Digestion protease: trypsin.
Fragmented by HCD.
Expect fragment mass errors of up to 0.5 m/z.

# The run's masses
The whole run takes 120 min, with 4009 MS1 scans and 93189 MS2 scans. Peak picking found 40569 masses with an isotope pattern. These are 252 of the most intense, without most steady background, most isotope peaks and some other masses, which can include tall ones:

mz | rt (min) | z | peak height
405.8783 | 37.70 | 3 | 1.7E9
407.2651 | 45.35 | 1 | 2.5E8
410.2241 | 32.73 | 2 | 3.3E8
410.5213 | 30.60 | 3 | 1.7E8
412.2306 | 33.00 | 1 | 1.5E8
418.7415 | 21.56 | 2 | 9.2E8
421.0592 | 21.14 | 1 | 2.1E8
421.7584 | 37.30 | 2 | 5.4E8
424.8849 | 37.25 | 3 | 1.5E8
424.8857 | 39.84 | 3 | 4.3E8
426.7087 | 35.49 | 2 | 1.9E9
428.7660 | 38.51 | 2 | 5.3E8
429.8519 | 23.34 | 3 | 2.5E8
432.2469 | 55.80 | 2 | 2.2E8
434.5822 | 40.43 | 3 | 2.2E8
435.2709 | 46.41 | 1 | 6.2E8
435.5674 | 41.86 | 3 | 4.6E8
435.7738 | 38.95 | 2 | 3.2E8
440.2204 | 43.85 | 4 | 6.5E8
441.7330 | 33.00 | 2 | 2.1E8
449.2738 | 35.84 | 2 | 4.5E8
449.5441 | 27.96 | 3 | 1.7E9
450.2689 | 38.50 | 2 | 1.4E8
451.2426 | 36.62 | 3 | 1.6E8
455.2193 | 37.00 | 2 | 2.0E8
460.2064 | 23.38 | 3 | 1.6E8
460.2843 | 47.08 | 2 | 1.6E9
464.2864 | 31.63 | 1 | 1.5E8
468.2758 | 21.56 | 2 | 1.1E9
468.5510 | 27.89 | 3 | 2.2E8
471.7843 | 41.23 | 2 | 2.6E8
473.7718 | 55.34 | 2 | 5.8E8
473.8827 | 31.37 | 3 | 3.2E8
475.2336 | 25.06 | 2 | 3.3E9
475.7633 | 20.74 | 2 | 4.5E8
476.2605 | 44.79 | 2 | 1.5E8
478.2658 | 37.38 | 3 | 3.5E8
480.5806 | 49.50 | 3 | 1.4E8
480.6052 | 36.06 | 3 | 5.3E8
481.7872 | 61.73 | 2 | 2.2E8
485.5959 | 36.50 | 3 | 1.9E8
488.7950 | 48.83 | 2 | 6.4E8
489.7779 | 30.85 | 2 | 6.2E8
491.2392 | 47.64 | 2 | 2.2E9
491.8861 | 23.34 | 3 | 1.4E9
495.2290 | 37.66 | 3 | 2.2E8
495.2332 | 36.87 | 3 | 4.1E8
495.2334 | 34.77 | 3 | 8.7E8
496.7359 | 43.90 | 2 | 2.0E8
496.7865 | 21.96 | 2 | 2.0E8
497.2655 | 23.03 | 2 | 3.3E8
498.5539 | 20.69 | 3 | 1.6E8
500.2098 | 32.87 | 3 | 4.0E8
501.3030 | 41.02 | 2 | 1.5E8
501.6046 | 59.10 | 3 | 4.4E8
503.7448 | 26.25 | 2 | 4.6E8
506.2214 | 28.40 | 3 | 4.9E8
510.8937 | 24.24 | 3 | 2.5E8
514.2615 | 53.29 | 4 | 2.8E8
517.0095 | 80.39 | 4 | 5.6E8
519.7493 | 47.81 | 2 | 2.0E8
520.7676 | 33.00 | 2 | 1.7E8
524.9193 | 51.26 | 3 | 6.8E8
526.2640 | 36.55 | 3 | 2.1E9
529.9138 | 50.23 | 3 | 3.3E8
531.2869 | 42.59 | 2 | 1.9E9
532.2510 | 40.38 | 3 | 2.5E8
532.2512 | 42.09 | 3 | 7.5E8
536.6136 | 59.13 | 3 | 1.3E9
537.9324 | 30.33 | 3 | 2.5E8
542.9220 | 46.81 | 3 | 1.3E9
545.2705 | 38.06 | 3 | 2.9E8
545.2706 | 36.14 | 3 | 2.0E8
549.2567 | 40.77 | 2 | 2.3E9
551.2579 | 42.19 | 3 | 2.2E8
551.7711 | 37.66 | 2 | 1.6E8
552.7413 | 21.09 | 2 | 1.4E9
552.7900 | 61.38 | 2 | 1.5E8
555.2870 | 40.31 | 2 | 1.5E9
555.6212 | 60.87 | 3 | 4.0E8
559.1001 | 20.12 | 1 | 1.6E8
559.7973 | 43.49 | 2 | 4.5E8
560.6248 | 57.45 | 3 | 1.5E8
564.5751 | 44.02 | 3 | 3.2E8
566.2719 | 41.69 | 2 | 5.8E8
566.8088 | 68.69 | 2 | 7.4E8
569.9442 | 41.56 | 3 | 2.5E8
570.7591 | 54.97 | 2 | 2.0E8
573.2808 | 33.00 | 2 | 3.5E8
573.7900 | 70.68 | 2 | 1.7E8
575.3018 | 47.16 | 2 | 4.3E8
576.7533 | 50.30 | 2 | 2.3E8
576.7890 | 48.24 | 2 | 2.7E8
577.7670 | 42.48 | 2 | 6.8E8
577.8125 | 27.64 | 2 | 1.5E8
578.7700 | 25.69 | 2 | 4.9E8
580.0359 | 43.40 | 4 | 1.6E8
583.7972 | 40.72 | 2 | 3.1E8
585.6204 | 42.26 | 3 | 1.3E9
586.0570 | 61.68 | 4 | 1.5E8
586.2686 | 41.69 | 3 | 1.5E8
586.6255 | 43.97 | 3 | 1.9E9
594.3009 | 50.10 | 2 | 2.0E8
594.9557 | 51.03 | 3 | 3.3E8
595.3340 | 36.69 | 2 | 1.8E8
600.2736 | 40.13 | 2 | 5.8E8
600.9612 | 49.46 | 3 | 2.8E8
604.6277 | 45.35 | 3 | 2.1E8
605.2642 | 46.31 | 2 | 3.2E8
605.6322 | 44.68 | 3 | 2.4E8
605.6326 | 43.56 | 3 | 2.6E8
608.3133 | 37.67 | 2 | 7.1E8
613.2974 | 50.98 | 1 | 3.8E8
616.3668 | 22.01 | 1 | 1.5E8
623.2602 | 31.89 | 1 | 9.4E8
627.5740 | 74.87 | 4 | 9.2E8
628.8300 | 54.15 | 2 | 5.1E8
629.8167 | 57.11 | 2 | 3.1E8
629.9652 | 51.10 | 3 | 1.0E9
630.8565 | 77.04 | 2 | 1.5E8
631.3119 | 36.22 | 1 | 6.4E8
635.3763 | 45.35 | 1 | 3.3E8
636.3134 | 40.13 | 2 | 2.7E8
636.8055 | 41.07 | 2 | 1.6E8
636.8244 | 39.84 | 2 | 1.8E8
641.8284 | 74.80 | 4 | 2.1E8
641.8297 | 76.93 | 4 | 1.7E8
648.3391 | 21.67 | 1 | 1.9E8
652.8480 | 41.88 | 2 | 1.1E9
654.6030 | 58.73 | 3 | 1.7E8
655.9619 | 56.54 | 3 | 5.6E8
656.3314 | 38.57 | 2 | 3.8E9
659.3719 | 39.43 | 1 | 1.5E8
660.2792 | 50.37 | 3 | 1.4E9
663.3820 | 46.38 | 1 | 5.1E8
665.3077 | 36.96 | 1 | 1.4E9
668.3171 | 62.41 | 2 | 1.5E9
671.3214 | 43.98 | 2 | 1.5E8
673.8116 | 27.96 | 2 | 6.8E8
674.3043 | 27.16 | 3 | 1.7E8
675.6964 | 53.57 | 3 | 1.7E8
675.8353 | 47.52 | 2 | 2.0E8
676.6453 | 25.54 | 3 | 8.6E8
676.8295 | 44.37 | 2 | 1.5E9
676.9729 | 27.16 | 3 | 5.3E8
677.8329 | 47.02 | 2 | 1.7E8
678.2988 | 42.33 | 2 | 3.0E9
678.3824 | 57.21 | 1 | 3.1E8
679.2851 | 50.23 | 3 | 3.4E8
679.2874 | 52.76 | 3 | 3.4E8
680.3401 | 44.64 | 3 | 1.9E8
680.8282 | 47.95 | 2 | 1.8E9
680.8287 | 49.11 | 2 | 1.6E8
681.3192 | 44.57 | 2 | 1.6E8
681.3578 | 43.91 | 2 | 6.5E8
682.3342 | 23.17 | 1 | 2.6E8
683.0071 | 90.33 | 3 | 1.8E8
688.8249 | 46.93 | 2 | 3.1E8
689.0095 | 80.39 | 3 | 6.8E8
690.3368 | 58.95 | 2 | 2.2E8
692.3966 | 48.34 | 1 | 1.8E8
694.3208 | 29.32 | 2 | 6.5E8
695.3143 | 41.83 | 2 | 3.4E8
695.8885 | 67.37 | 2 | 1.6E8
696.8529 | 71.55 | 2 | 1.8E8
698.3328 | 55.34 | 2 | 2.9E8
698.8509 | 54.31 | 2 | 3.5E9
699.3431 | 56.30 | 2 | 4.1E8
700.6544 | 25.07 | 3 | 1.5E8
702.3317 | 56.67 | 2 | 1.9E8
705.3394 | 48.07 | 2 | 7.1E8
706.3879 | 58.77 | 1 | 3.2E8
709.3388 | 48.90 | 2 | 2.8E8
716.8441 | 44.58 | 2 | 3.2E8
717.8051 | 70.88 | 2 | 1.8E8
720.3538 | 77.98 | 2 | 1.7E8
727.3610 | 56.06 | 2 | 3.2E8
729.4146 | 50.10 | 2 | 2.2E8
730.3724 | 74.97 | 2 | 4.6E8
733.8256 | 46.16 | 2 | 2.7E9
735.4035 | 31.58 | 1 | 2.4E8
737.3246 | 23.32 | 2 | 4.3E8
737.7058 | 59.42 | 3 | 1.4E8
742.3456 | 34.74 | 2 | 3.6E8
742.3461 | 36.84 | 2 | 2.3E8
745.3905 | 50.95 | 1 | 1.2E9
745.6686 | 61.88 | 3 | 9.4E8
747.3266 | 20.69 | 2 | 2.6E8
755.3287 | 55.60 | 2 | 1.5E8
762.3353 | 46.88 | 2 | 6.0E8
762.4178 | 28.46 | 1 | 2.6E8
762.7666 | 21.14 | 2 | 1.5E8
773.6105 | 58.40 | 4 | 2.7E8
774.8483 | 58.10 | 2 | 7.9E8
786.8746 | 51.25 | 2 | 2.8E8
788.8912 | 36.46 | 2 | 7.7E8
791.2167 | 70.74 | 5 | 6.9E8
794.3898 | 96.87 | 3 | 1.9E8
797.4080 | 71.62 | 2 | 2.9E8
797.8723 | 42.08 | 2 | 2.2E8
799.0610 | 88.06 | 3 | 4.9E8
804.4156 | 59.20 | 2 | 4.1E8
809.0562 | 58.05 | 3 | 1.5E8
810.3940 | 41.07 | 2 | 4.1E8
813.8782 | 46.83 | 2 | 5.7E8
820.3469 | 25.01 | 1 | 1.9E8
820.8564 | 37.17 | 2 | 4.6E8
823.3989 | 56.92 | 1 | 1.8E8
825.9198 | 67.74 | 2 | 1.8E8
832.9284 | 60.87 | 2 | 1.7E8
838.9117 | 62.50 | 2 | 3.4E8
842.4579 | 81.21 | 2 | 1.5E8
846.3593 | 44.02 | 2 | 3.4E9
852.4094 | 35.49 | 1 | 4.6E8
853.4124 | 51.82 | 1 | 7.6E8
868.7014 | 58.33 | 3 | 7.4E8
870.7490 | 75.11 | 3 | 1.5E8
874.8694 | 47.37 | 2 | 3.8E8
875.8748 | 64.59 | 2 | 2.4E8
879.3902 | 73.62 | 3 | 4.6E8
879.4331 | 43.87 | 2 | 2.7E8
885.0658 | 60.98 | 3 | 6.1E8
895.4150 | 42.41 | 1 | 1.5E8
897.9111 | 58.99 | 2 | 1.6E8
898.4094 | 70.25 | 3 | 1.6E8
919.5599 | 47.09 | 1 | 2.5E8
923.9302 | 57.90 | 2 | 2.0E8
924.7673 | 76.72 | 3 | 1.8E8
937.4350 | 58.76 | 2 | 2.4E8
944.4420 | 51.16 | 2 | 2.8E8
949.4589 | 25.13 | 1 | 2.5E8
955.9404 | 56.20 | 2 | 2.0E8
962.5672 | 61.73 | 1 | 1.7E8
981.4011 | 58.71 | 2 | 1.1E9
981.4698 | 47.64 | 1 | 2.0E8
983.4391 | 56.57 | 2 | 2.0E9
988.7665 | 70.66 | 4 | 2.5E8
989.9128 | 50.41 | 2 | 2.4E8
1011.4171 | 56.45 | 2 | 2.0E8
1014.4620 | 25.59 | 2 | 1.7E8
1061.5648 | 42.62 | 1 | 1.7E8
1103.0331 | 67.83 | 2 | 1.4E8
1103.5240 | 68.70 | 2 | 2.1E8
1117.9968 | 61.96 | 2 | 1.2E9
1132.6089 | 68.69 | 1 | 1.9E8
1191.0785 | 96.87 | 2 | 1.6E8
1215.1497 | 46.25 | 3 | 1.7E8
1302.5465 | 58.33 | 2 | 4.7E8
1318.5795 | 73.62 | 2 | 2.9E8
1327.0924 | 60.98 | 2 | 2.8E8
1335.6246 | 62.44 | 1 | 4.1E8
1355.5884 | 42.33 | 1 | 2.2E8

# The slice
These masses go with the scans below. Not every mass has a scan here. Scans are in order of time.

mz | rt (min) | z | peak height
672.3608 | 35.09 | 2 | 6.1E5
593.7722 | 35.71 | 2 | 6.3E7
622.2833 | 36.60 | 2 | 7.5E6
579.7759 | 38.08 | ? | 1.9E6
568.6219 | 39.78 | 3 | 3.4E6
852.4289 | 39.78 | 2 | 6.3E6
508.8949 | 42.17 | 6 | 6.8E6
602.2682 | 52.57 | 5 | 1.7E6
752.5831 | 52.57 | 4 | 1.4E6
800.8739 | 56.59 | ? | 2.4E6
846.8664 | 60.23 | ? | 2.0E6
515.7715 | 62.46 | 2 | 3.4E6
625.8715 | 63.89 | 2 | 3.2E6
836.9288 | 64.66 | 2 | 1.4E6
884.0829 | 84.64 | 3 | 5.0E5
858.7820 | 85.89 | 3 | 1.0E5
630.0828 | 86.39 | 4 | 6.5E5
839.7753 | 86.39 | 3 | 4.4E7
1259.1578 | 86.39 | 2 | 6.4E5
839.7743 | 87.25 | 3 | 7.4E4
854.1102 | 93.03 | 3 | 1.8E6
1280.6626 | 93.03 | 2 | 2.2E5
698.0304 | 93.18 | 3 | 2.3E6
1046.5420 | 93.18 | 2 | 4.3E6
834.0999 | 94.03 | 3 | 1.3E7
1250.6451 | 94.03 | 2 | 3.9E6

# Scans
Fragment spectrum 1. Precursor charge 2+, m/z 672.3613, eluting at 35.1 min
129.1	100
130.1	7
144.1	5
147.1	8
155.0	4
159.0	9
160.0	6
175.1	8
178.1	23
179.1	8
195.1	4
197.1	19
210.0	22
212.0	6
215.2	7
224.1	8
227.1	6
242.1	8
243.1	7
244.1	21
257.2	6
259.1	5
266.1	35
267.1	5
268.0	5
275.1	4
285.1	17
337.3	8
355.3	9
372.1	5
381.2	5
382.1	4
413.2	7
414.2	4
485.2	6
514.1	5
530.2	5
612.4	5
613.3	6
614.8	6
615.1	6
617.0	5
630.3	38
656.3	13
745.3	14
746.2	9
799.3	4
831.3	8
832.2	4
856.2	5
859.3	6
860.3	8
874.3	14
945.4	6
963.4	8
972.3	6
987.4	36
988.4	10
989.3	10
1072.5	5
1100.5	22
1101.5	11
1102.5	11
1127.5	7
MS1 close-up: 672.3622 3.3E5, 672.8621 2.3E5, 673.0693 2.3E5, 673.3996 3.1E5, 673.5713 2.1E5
Peptide call: KLLEAC[+57.0215]TFHKP
Reliability: 0.99
Marked peaks: {"b2-H2O": 224.1, "y2-NH3": 227.1, "b2": 242.1, "y2": 244.1, "b3-H2O": 337.3, "b3": 355.3, "y3": 381.2, "y5-NH3": 612.4, "b7-NH3": 799.3, "y7": 860.3, "b8-H2O": 945.4, "b8": 963.4, "y8-NH3": 972.3, "a9": 1072.5, "b9": 1100.5, "b9 M+1": 1101.5}

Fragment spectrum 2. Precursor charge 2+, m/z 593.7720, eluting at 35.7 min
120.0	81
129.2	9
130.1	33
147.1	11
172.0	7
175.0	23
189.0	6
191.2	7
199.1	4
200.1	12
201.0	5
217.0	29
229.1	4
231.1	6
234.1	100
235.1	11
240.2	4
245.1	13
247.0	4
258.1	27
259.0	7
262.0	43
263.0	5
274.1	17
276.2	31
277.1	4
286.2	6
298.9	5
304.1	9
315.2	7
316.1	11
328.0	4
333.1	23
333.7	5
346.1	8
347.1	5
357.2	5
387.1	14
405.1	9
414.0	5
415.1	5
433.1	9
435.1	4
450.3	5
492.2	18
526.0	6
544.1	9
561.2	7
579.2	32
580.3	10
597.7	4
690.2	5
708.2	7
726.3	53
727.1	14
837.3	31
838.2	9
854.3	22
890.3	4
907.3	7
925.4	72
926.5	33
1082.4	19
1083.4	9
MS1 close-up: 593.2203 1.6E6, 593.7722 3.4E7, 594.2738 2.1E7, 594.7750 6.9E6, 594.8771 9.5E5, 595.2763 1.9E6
Peptide call: NFAQFSSEEK
Reliability: 0.99
Marked peaks: {"imm. F": 120.0, "y1-NH3": 130.1, "y1": 147.1, "a2": 234.1, "b2-NH3": 245.1, "y2-H2O": 258.1, "b2": 262.0, "y2": 276.2, "b3-H2O": 315.2, "b3-NH3": 316.1, "b3": 333.1, "y3-H2O": 387.1, "y3": 405.1, "a4": 433.1, "y4": 492.2, "y5-H2O": 561.2, "y5": 579.2, "y5 M+1": 580.3, "y6-H2O": 708.2, "y6": 726.3, "y6 M+1": 727.1, "y7-NH3": 837.3, "y7-NH3 M+1": 838.2, "y7": 854.3, "y8-H2O": 907.3, "y8": 925.4, "y8 M+1": 926.5}

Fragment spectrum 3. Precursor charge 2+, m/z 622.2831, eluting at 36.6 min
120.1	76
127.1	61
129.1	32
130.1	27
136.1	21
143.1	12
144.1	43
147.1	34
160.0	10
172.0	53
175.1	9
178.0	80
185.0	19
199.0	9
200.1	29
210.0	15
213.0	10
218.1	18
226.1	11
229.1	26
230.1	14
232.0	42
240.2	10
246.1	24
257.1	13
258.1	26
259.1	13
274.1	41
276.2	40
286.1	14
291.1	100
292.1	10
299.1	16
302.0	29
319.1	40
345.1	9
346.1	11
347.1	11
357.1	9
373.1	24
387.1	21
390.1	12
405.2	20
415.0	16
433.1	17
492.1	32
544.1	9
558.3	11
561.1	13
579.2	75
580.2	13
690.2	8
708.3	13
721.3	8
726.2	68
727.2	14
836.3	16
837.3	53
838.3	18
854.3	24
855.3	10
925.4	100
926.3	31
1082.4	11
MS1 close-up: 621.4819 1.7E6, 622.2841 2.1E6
Compared with scan 2, the neutral mass is about 57.02 Da heavier. Shared peaks include scan 2's y1, y2, y3, y4, y5, y6, y7 and y8. Shifted by that mass: that scan's b2 to 319.1, b3 to 390.1.
Peptide call: [+57.0215]-NFAQFSSEEK
Reliability: 0.85
Marked peaks: {"imm. F": 120.1, "y1-H2O": 129.1, "a1": 144.1, "y1": 147.1, "b1": 172.0, "y2-H2O": 258.1, "y2": 276.2, "a2": 291.1, "b2-NH3": 302.0, "b2": 319.1, "b3-NH3": 373.1, "y3-H2O": 387.1, "b3": 390.1, "y3": 405.2, "y4": 492.1, "y5": 579.2, "y5 M+1": 580.2, "y6": 726.2, "y6 M+1": 727.2, "y7-H2O": 836.3, "y7": 854.3, "y7 M+1": 855.3, "y8": 925.4, "y8 M+1": 926.3}

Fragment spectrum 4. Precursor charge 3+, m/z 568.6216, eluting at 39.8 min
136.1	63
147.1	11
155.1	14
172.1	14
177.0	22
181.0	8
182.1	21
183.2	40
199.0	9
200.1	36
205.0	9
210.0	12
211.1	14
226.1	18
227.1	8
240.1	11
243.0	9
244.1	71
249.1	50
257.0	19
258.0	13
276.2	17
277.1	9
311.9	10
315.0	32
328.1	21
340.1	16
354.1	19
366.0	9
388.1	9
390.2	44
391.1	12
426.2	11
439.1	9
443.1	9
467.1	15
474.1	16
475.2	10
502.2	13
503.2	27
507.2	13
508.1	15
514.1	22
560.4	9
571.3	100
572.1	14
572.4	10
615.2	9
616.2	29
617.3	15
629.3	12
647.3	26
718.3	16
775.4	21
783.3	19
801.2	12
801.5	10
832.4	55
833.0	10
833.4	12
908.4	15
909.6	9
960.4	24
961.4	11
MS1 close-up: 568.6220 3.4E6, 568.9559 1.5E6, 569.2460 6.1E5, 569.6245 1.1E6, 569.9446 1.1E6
Peptide call: LYQGAGGPGAGGFGAQAPK
Reliability: 0.99
Marked peaks: {"imm. Y": 136.1, "y1": 147.1, "y2-H2O": 226.1, "y2": 244.1, "a2": 249.1, "y3": 315.0, "y4-NH3": 426.2, "y4": 443.1, "y5": 514.1, "y6": 571.3, "b7-H2O": 629.3, "b7": 647.3, "y7": 718.3, "y8": 775.4, "b9-H2O": 783.3, "y9": 832.4, "y11": 960.4, "y11 M+1": 961.4}

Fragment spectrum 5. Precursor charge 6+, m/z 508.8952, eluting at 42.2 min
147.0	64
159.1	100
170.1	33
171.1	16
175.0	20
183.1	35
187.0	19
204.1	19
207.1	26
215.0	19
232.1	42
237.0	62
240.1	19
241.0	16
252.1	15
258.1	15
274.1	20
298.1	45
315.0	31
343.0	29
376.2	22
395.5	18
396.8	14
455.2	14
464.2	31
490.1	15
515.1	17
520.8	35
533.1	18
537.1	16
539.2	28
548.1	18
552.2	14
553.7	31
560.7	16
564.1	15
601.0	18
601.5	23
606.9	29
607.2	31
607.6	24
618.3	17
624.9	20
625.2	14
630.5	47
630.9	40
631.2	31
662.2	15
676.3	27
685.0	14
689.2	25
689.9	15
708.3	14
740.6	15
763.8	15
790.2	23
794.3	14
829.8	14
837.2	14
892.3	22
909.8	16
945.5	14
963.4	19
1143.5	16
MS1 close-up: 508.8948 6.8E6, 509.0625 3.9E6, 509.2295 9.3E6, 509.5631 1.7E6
Peptide call: no reliable match

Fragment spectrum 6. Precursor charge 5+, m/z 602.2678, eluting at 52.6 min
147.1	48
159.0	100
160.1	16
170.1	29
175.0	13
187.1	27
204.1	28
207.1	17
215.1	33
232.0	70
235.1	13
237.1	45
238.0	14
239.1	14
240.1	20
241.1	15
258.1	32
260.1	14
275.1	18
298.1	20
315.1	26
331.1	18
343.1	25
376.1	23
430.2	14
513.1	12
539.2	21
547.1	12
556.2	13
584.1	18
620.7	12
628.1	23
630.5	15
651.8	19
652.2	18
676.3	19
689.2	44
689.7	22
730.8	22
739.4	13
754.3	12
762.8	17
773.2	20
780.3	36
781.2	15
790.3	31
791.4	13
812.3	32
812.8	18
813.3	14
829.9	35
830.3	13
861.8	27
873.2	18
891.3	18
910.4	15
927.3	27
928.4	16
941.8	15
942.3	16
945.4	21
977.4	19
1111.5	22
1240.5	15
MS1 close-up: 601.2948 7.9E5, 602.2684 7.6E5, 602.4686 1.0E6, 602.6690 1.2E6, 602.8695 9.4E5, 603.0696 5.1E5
Peptide call: SSWQEGDTYAC[+57.0215]VVM[+15.9949]HEALHNHYTQK
Reliability: 0.99
Marked peaks: {"y1": 147.1, "imm. W": 159.0, "b2": 175.0, "y2-NH3": 258.1, "y2": 275.1, "b3-H2O": 343.1, "y3": 376.1, "y4": 539.2, "y5": 676.3, "y11^2+": 689.2, "y12^2+": 762.8, "b7-NH3 or y6-NH3": 773.2, "y6": 790.3, "y6 M+1": 791.4, "y13^2+": 812.3, "y14^2+": 861.8, "b8": 891.3, "y7-NH3": 910.4, "y7": 927.3, "y7 M+1": 928.4, "y15^2+": 941.8, "y23^3+": 945.4, "y16^2+": 977.4, "y9": 1111.5, "y10": 1240.5}

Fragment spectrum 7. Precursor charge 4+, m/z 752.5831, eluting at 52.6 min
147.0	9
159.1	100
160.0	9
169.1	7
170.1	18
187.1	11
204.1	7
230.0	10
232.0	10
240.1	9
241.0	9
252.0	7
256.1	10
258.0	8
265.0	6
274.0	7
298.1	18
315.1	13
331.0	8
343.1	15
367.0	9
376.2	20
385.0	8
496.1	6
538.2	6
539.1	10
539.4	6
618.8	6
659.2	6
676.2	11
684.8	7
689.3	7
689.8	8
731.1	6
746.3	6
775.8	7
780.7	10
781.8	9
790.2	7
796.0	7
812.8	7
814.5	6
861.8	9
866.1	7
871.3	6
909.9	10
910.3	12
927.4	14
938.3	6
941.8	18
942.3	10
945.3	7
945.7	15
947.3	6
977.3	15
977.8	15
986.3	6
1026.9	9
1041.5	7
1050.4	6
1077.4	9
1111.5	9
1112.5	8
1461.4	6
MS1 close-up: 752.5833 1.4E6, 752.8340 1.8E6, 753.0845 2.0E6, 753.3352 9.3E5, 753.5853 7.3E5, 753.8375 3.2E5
The same neutral mass as scan 6, in a different charge state and at about the same time. The peaks in common include that scan's y4, y5, y7, y9, y14^2+, y15^2+, y16^2+ and y23^3+.
Peptide call: SSWQEGDTYAC[+57.0215]VVM[+15.9949]HEALHNHYTQK
Reliability: 0.98
Marked peaks: {"y1": 147.0, "imm. W": 159.1, "y2-NH3": 258.0, "b3-H2O": 343.1, "y3": 376.2, "y4": 539.1, "y5-NH3": 659.2, "y5": 676.2, "y11^2+": 689.8, "y13^2+": 812.8, "y14^2+": 861.8, "y7-NH3": 910.3, "y7": 927.4, "y15^2+": 941.8, "y23^3+": 945.3, "y16^2+": 977.8, "y9": 1111.5, "y9 M+1": 1112.5}

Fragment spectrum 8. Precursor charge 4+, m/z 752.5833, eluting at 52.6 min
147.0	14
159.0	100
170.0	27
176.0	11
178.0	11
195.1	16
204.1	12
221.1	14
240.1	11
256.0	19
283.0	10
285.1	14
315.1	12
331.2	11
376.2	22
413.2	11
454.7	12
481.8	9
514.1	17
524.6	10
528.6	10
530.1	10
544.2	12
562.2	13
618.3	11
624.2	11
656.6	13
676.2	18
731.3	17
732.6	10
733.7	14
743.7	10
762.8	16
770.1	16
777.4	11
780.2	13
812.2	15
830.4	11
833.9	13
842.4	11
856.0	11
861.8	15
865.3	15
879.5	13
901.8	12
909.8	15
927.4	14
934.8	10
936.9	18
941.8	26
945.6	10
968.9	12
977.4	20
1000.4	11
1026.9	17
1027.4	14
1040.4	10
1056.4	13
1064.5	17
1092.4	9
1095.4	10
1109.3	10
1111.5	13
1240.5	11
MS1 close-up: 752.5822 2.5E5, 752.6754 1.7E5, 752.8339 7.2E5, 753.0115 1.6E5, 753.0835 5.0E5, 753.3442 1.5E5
Same precursor as scan 7 and at about the same time. The peaks in common include that scan's y1, y3, y5, y7, y9, y14^2+, y15^2+ and y16^2+.
Peptide call: SSWQEGDTYAC[+57.0215]VVM[+15.9949]HEALHNHYTQK
Reliability: 0.95
Marked peaks: {"y1": 147.0, "imm. W": 159.0, "y3": 376.2, "b5": 618.3, "y5": 676.2, "y12^2+": 762.8, "y13^2+": 812.2, "y14^2+": 861.8, "y7": 927.4, "y15^2+": 941.8, "y16^2+": 977.4, "y8": 1040.4, "b19^2+ or y18^2+": 1109.3, "y9": 1111.5, "y10": 1240.5}

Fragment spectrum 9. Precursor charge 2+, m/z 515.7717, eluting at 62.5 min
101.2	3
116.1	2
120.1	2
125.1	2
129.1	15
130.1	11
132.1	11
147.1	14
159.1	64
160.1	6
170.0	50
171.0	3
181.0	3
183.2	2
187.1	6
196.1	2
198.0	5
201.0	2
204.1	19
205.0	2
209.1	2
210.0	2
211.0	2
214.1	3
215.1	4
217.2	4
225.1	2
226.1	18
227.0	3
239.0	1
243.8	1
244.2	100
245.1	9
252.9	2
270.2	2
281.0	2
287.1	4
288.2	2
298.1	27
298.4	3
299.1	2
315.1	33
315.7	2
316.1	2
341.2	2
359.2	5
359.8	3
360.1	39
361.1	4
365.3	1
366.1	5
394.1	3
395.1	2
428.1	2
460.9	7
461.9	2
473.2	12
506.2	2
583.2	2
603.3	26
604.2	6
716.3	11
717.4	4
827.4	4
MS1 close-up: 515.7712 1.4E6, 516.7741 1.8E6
Peptide call: WQIPFDPK
Reliability: 0.99
Marked peaks: {"imm. F": 120.1, "y1-H2O": 129.1, "y1": 147.1, "y2-H2O": 226.1, "y2": 244.2, "a2": 287.1, "b2-NH3": 298.1, "b2": 315.1, "y3": 359.2, "y5": 603.3, "y5 M+1": 604.2, "y6": 716.3, "y6 M+1": 717.4, "y7-NH3": 827.4}

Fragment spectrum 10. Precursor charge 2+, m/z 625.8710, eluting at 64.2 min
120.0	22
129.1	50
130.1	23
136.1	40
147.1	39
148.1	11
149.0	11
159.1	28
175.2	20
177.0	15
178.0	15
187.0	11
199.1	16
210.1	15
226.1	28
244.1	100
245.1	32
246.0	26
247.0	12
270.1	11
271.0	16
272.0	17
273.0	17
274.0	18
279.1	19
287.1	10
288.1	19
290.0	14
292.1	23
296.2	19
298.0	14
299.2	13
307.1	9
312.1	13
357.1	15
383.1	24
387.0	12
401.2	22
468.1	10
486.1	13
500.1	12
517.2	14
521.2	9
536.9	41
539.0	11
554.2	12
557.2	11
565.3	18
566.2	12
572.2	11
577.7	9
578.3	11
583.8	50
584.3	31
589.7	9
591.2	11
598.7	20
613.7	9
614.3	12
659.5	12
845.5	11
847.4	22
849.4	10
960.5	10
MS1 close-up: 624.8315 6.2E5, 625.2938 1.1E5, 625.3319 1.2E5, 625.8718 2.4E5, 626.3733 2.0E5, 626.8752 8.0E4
Peptide call: [+43.0058]-DIITAIRHLR
Reliability: 0.90
Marked peaks: {"b1": 159.1, "y1": 175.2, "a2": 244.1, "y2-H2O": 270.1, "b2": 272.0, "y2": 288.1, "a3": 357.1, "b4-H2O": 468.1, "b4": 486.1, "b5": 557.2}

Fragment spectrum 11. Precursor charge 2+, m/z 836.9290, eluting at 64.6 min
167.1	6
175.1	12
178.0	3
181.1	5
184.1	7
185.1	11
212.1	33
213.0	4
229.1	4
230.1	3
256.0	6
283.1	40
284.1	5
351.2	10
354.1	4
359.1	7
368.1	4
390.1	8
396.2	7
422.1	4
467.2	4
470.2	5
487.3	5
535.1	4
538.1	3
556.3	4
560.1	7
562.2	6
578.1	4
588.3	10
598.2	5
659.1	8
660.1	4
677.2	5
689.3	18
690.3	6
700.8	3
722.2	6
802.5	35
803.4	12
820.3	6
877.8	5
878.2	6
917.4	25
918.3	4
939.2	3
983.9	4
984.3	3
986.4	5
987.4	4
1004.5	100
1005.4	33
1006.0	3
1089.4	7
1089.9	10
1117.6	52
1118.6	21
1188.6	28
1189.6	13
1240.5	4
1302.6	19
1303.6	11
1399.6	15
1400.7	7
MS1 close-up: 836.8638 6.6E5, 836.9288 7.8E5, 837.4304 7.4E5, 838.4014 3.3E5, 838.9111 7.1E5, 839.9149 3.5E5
Peptide call: DSAPNALSDLTTQALR
Reliability: 0.99
Marked peaks: {"y1": 175.1, "b2-H2O": 185.1, "b3-H2O": 256.0, "y3": 359.1, "b5-H2O": 467.2, "y4-NH3": 470.2, "y4": 487.3, "b6-H2O": 538.1, "b6": 556.3, "y5": 588.3, "y6": 689.3, "y6 M+1": 690.3, "y7": 802.5, "y7 M+1": 803.4, "y8": 917.4, "y8 M+1": 918.3, "b10": 984.3, "y9-H2O": 986.4, "y9": 1004.5, "y9 M+1": 1005.4, "y10": 1117.6, "y10 M+1": 1118.6, "y11": 1188.6, "y11 M+1": 1189.6, "y12": 1302.6, "y12 M+1": 1303.6, "y13": 1399.6, "y13 M+1": 1400.7}

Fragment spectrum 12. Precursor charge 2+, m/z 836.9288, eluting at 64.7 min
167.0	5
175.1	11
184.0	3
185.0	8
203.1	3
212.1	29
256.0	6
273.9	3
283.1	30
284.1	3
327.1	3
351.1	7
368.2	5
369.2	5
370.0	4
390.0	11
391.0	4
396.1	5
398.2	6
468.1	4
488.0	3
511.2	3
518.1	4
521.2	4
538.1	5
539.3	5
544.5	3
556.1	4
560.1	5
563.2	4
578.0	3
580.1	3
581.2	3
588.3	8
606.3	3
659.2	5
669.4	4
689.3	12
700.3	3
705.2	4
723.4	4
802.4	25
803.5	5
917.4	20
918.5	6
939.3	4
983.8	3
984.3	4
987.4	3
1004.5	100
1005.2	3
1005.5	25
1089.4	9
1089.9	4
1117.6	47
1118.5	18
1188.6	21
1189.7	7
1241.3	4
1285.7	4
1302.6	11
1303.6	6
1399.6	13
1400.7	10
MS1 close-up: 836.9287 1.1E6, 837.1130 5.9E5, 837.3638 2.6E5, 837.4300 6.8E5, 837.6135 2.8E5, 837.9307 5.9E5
Same precursor as scan 11 and at about the same time. The peaks in common include scan 11's y6, y7, y8, y9, y10, y11, y12 and y13.
Peptide call: DSAPNALSDLTTQALR
Reliability: 0.99
Marked peaks: {"y1": 175.1, "b2-H2O": 185.0, "b2": 203.1, "b3-H2O": 256.0, "b3": 273.9, "b5-NH3": 468.1, "b6-H2O": 538.1, "b6-NH3": 539.3, "b6": 556.1, "y5": 588.3, "b7": 669.4, "y6": 689.3, "y7": 802.4, "y7 M+1": 803.5, "y8": 917.4, "y8 M+1": 918.5, "b10": 984.3, "y9-NH3": 987.4, "y9": 1004.5, "y10": 1117.6, "y10 M+1": 1118.5, "y11": 1188.6, "y11 M+1": 1189.7, "y12-NH3": 1285.7, "y12": 1302.6, "y12 M+1": 1303.6, "y13": 1399.6, "y13 M+1": 1400.7}

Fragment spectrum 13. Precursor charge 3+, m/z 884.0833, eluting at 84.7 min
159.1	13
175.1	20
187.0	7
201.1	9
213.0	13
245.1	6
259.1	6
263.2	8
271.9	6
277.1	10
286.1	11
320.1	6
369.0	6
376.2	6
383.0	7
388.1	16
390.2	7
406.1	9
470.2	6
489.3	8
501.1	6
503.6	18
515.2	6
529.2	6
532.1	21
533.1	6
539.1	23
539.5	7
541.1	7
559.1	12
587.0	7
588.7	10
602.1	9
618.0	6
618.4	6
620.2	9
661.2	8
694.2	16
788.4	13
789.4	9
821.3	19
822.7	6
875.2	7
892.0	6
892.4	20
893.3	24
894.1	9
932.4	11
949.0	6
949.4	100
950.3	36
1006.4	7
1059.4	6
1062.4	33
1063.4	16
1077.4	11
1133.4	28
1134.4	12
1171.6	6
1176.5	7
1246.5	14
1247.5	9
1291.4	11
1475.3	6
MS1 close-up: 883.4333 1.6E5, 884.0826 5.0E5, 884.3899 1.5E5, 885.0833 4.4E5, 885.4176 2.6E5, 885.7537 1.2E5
Peptide call: EM[+15.9949]ELTSGELAVDILALGAC[+57.0215]ENQDR
Reliability: 0.99
Marked peaks: {"y1": 175.1, "b2-H2O": 259.1, "b2": 277.1, "b3-H2O": 388.1, "b3": 406.1, "b4-H2O": 501.1, "b9^2+": 503.6, "y4-NH3": 515.2, "y4": 532.1, "y4 M+1": 533.1, "b11^2+": 588.7, "b5-H2O": 602.1, "b5": 620.2, "y5": 661.2, "y6": 821.3, "y15^2+": 822.7, "y7": 892.4, "b8": 893.3, "b8 M+1": 894.1, "y8-NH3": 932.4, "y8": 949.4, "y8 M+1": 950.3, "b9": 1006.4, "b10-H2O": 1059.4, "y9": 1062.4, "y9 M+1": 1063.4, "b10": 1077.4, "y10": 1133.4, "y10 M+1": 1134.4, "b11": 1176.5, "y11": 1246.5, "y11 M+1": 1247.5, "b12": 1291.4}

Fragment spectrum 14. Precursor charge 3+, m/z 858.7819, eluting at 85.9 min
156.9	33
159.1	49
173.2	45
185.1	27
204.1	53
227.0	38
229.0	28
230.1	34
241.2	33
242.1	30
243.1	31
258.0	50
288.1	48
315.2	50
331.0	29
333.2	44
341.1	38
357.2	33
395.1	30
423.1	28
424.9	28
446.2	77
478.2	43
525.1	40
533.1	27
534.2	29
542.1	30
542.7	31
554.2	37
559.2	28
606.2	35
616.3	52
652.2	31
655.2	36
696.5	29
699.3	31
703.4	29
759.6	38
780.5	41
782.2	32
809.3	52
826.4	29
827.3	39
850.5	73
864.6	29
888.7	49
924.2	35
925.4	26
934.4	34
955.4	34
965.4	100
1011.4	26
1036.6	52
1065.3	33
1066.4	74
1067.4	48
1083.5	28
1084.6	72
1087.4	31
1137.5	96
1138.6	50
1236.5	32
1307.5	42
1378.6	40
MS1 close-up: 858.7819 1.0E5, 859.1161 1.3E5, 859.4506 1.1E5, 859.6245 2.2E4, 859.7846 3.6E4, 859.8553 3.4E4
Peptide call: QKPELTEEQLAAVTADFSGLLE[+57.0215]K
Reliability: 0.40
Other candidates: QKPELTEEQLAAVTADFSGLLEK[+57.0215] 0.35
The doubt is over which residue is modified.
Marked peaks for the leading candidate: {"a2": 229.0, "y2": 333.2, "y3": 446.2, "b8^2+": 478.2, "y4": 559.2, "y5": 616.3, "y6": 703.4, "b7": 826.4, "y7": 850.5, "b8": 955.4, "y8": 965.4, "y9": 1036.6, "b20^2+": 1065.3, "b9": 1083.5, "y10": 1137.5, "y10 M+1": 1138.6, "y11": 1236.5, "y12": 1307.5, "y13": 1378.6}

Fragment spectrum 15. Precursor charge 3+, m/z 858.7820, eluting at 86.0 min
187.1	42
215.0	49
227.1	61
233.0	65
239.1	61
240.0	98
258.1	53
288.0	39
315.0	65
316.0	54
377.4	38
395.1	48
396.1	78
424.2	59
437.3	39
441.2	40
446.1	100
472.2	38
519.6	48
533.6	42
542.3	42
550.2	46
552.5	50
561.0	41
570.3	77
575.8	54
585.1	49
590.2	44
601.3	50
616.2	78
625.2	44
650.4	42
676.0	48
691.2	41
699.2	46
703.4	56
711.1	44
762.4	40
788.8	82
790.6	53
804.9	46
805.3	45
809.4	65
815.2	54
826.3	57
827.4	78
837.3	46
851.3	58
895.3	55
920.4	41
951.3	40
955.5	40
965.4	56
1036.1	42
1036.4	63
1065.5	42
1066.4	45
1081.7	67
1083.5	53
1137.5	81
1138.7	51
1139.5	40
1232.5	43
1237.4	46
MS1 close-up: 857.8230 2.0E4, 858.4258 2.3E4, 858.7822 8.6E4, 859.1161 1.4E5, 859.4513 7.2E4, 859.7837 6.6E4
Peptide call: QKPELTEEQLAAVTADFSGLLE[+57.0215]K
Reliability: 0.30
Other candidates: QKPELTEEQLAAVTADFSGLLEK[+57.0215] 0.05
The doubt is over which residue is modified.
Marked peaks for the leading candidate: {"y3": 446.1, "b9^2+": 542.3, "y5": 616.2, "y6": 703.4, "b15^2+": 805.3, "b7": 826.3, "b8": 955.5, "y8": 965.4, "y9": 1036.4, "b20^2+ or b9-H2O": 1065.5, "b9": 1083.5, "y10": 1137.5}

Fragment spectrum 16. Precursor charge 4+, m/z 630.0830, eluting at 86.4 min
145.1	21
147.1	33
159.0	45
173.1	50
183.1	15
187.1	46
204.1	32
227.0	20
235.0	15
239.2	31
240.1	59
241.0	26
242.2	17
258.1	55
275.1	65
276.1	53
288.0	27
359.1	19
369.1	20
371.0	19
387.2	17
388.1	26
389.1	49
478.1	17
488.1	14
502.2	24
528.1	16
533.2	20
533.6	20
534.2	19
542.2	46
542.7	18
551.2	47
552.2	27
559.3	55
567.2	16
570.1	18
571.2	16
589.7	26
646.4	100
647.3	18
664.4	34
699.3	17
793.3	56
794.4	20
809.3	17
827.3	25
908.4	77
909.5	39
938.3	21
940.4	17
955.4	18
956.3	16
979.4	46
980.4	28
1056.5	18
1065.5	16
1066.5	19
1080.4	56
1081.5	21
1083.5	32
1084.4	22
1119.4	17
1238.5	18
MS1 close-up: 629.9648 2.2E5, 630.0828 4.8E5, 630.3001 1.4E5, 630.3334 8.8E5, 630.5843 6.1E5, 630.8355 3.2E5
Peptide call: QKPELTEEQLAAVTADFSGLLEK
Reliability: 0.99
Marked peaks: {"y1": 147.1, "b2-NH3": 240.1, "y2-H2O": 258.1, "y2": 276.1, "y3": 389.1, "b8^2+": 478.1, "y4": 502.2, "b9^2+": 542.2, "y5": 559.3, "y6": 646.4, "y6 M+1": 647.3, "y7": 793.3, "y7 M+1": 794.4, "b7-NH3": 809.3, "y8": 908.4, "y8 M+1": 909.5, "b8-NH3": 938.3, "b8": 955.4, "y9": 979.4, "y9 M+1": 980.4, "b20-NH3^2+ or b20-H2O^2+": 1056.5, "b9-H2O or b20^2+": 1065.5, "b9-NH3": 1066.5, "y10": 1080.4, "y10 M+1": 1081.5, "b9": 1083.5, "b9 M+1": 1084.4}

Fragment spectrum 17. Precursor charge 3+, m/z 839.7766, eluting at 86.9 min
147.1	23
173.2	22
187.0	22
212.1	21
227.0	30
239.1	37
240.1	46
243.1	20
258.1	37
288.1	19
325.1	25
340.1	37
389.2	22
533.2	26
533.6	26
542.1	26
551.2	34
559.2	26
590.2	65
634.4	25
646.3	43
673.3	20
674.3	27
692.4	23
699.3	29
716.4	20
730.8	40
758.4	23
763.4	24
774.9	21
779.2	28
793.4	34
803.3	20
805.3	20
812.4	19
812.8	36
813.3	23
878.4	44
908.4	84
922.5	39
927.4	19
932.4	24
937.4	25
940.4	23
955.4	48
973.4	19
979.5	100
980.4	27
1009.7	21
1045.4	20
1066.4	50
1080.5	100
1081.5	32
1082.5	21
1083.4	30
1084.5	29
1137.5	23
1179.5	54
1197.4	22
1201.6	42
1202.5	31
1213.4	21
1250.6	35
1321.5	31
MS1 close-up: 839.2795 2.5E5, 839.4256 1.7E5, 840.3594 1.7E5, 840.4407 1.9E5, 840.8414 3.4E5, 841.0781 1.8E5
Same neutral mass as scan 16, at another charge. Shared peaks include scan 16's y1, y3, y5, y6, y7, y8, y9 and y10.
Peptide call: QKPELTEEQLAAVTADFSGLLEK
Reliability: 0.99
Marked peaks: {"y1": 147.1, "b2-NH3": 240.1, "y3": 389.2, "y5": 559.2, "y11^2+": 590.2, "b11^2+": 634.4, "y6": 646.3, "y7": 793.4, "b15^2+": 805.3, "y8": 908.4, "a8 or b17-H2O^2+": 927.4, "b8-H2O": 937.4, "b8": 955.4, "y9": 979.5, "y9 M+1": 980.4, "b9-NH3": 1066.4, "y10": 1080.5, "y10 M+1": 1081.5, "b9": 1083.4, "y11": 1179.5, "y12": 1250.6, "y13": 1321.5}

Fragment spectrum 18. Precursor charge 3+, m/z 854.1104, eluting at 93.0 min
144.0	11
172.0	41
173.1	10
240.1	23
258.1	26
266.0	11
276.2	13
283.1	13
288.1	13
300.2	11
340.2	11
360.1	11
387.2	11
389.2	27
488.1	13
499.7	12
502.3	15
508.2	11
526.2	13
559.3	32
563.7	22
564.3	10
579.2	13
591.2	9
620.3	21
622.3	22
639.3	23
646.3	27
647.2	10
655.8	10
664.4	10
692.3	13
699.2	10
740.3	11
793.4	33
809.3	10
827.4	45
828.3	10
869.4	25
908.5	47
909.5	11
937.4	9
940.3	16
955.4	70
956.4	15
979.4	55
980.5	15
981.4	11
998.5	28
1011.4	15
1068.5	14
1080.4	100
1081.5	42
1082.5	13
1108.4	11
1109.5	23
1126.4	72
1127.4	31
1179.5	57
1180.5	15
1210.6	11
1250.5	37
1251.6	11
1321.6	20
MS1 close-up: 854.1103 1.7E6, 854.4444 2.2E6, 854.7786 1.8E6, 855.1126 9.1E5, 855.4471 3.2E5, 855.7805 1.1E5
Against scan 17, the neutral mass is about 43.00 Da heavier. The peaks in common include that scan's y6, y7, y8, y9, y10, y11, y12 and y13. Shifted by that mass, divided by the ion's charge: that scan's b8 to 998.5, b9 to 1126.4, b11^2+ to 655.8.
Peptide call: [+43.0058]-QKPELTEEQLAAVTADFSGLLEK
Reliability: 0.90
Marked peaks: {"a1": 144.0, "b1": 172.0, "y2-H2O": 258.1, "y2": 276.2, "b2-NH3": 283.1, "b2": 300.2, "y3": 389.2, "b8^2+": 499.7, "y4": 502.3, "b4-H2O": 508.2, "b4": 526.2, "y5": 559.3, "b9^2+": 563.7, "b10^2+": 620.3, "b5-NH3": 622.3, "b5": 639.3, "y6": 646.3, "y6 M+1": 647.2, "b11^2+": 655.8, "b6": 740.3, "y7": 793.4, "b15^2+": 827.4, "b7": 869.4, "y8": 908.5, "y8 M+1": 909.5, "y9": 979.4, "y9 M+1": 980.5, "b8": 998.5, "y10": 1080.4, "y10 M+1": 1081.5, "b9-H2O": 1108.4, "b9-NH3": 1109.5, "b9": 1126.4, "b9 M+1": 1127.4, "y11": 1179.5, "y11 M+1": 1180.5, "y12": 1250.5, "y12 M+1": 1251.6, "y13": 1321.6}

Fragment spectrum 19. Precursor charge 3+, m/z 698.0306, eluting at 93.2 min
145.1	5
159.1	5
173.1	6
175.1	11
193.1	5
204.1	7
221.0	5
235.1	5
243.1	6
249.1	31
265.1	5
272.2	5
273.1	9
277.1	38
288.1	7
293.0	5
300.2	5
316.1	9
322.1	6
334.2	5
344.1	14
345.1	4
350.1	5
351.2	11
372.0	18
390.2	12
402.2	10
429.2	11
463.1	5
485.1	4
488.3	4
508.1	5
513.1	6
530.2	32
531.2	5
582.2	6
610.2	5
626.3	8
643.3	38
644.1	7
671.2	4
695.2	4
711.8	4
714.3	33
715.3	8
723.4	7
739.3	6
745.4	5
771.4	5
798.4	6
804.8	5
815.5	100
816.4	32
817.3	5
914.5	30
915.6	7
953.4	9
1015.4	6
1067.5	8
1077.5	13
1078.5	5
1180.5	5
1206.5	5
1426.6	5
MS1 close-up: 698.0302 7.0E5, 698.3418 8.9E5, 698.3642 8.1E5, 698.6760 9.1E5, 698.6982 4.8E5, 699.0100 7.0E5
Peptide call: FELYLGYEYVTALQNLR
Reliability: 0.99
Marked peaks: {"y1": 175.1, "a2": 249.1, "b2": 277.1, "y2": 288.1, "y5^2+": 322.1, "b3-H2O": 372.0, "b3": 390.2, "y3": 402.2, "y4": 530.2, "y4 M+1": 531.2, "y5-NH3": 626.3, "y5": 643.3, "y5 M+1": 644.1, "y6": 714.3, "y6 M+1": 715.3, "b6": 723.4, "y7-NH3": 798.4, "y7": 815.5, "y7 M+1": 816.4, "y8": 914.5, "y8 M+1": 915.6, "b8": 1015.4, "y9": 1077.5, "y9 M+1": 1078.5, "y10": 1206.5, "y12": 1426.6}

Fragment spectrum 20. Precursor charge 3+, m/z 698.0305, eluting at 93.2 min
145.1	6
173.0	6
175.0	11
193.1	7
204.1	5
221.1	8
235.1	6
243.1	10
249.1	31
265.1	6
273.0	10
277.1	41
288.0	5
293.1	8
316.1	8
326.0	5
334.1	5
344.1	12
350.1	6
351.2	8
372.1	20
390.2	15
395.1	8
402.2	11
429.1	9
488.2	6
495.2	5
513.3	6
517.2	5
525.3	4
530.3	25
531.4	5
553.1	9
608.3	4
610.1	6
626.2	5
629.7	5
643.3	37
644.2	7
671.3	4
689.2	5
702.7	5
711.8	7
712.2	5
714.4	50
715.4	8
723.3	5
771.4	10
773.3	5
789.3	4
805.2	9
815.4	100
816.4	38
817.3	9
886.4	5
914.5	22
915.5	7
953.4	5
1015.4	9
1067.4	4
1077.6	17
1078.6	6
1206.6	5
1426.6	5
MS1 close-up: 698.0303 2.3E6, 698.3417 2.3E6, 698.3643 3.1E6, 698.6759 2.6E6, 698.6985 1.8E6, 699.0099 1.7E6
Same precursor as scan 19 and at about the same time. Shared peaks include that scan's y4, y5, y6, y7, y8, y9, y10 and y12.
Peptide call: FELYLGYEYVTALQNLR
Reliability: 0.99
Marked peaks: {"y1": 175.0, "a2": 249.1, "b2": 277.1, "b3-H2O": 372.1, "b3": 390.2, "y3": 402.2, "y4-NH3": 513.3, "y4": 530.3, "y4 M+1": 531.4, "y5": 643.3, "y5 M+1": 644.2, "y6": 714.4, "y6 M+1": 715.4, "b6": 723.3, "y7": 815.4, "y7 M+1": 816.4, "b7": 886.4, "y8": 914.5, "y8 M+1": 915.5, "b8": 1015.4, "y9": 1077.6, "y9 M+1": 1078.6, "y10": 1206.6, "y12": 1426.6}

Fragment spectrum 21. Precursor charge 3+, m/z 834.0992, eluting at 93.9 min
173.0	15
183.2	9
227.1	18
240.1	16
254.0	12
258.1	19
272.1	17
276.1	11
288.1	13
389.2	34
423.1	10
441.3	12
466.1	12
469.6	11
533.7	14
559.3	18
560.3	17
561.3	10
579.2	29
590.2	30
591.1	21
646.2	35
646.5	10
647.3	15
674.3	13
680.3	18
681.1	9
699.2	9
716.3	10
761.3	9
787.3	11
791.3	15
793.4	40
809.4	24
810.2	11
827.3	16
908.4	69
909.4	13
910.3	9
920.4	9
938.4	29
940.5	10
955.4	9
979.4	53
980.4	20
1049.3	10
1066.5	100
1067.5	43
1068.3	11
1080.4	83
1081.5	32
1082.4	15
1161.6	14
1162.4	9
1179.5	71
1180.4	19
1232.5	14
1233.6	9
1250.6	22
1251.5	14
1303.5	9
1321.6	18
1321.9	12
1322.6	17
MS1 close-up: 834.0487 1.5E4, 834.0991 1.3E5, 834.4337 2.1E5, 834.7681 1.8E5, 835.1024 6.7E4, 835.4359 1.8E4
Compared with scan 16, the neutral mass is about 17.03 Da lighter. Shared peaks include that scan's y2, y3, y5, y6, y7, y8, y9 and y10. Moved by the same mass, divided by the ion's charge: that scan's b8 to 938.4, b8^2+ to 469.6, b9 to 1066.5, b9^2+ to 533.7.
Peptide call: [-17.0265]-QKPELTEEQLAAVTADFSGLLEK
Reliability: 0.99
Marked peaks: {"b2": 240.1, "y2": 276.1, "y3": 389.2, "b4": 466.1, "b8^2+": 469.6, "b9^2+": 533.7, "y5": 559.3, "b5": 579.2, "y11^2+ or b10^2+": 590.2, "y6": 646.2, "b6": 680.3, "b6 M+1": 681.1, "b14^2+": 761.3, "b7-H2O": 791.3, "y7": 793.4, "b7": 809.4, "b7 M+1": 810.2, "y8": 908.4, "y8 M+1": 909.4, "b8-H2O": 920.4, "b8": 938.4, "y9": 979.4, "y9 M+1": 980.4, "b9": 1066.5, "b9 M+1": 1067.5, "y10": 1080.4, "y10 M+1": 1081.5, "y11 or b10": 1179.5, "y12 or b11": 1250.6, "b12 or y13": 1321.6}

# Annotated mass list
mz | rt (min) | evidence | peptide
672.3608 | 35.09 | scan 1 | KLLEAC[+57.0215]TFHKP
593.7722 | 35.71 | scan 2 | NFAQFSSEEK
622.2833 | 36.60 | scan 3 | [+57.0215]-NFAQFSSEEK
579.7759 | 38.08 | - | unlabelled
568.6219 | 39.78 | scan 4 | LYQGAGGPGAGGFGAQAPK
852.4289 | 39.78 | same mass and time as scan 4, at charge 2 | LYQGAGGPGAGGFGAQAPK
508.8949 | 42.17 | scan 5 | unlabelled
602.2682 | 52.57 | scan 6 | SSWQEGDTYAC[+57.0215]VVM[+15.9949]HEALHNHYTQK
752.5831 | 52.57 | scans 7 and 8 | SSWQEGDTYAC[+57.0215]VVM[+15.9949]HEALHNHYTQK
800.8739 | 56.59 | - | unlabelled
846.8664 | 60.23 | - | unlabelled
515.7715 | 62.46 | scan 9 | WQIPFDPK
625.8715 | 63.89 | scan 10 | [+43.0058]-DIITAIRHLR
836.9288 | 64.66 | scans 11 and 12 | DSAPNALSDLTTQALR
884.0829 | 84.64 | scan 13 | EM[+15.9949]ELTSGELAVDILALGAC[+57.0215]ENQDR
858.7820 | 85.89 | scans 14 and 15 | QKPELTEEQLAAVTADFSGLLE[+57.0215]K (only a guess)
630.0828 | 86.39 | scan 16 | QKPELTEEQLAAVTADFSGLLEK
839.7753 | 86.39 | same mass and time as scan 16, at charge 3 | QKPELTEEQLAAVTADFSGLLEK
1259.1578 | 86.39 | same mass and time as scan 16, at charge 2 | QKPELTEEQLAAVTADFSGLLEK
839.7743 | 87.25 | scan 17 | QKPELTEEQLAAVTADFSGLLEK
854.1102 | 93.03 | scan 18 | [+43.0058]-QKPELTEEQLAAVTADFSGLLEK
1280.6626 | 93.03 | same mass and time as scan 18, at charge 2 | [+43.0058]-QKPELTEEQLAAVTADFSGLLEK
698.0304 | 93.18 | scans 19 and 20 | FELYLGYEYVTALQNLR
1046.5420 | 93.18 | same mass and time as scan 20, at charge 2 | FELYLGYEYVTALQNLR
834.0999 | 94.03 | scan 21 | [-17.0265]-QKPELTEEQLAAVTADFSGLLEK
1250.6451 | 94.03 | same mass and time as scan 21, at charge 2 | [-17.0265]-QKPELTEEQLAAVTADFSGLLEK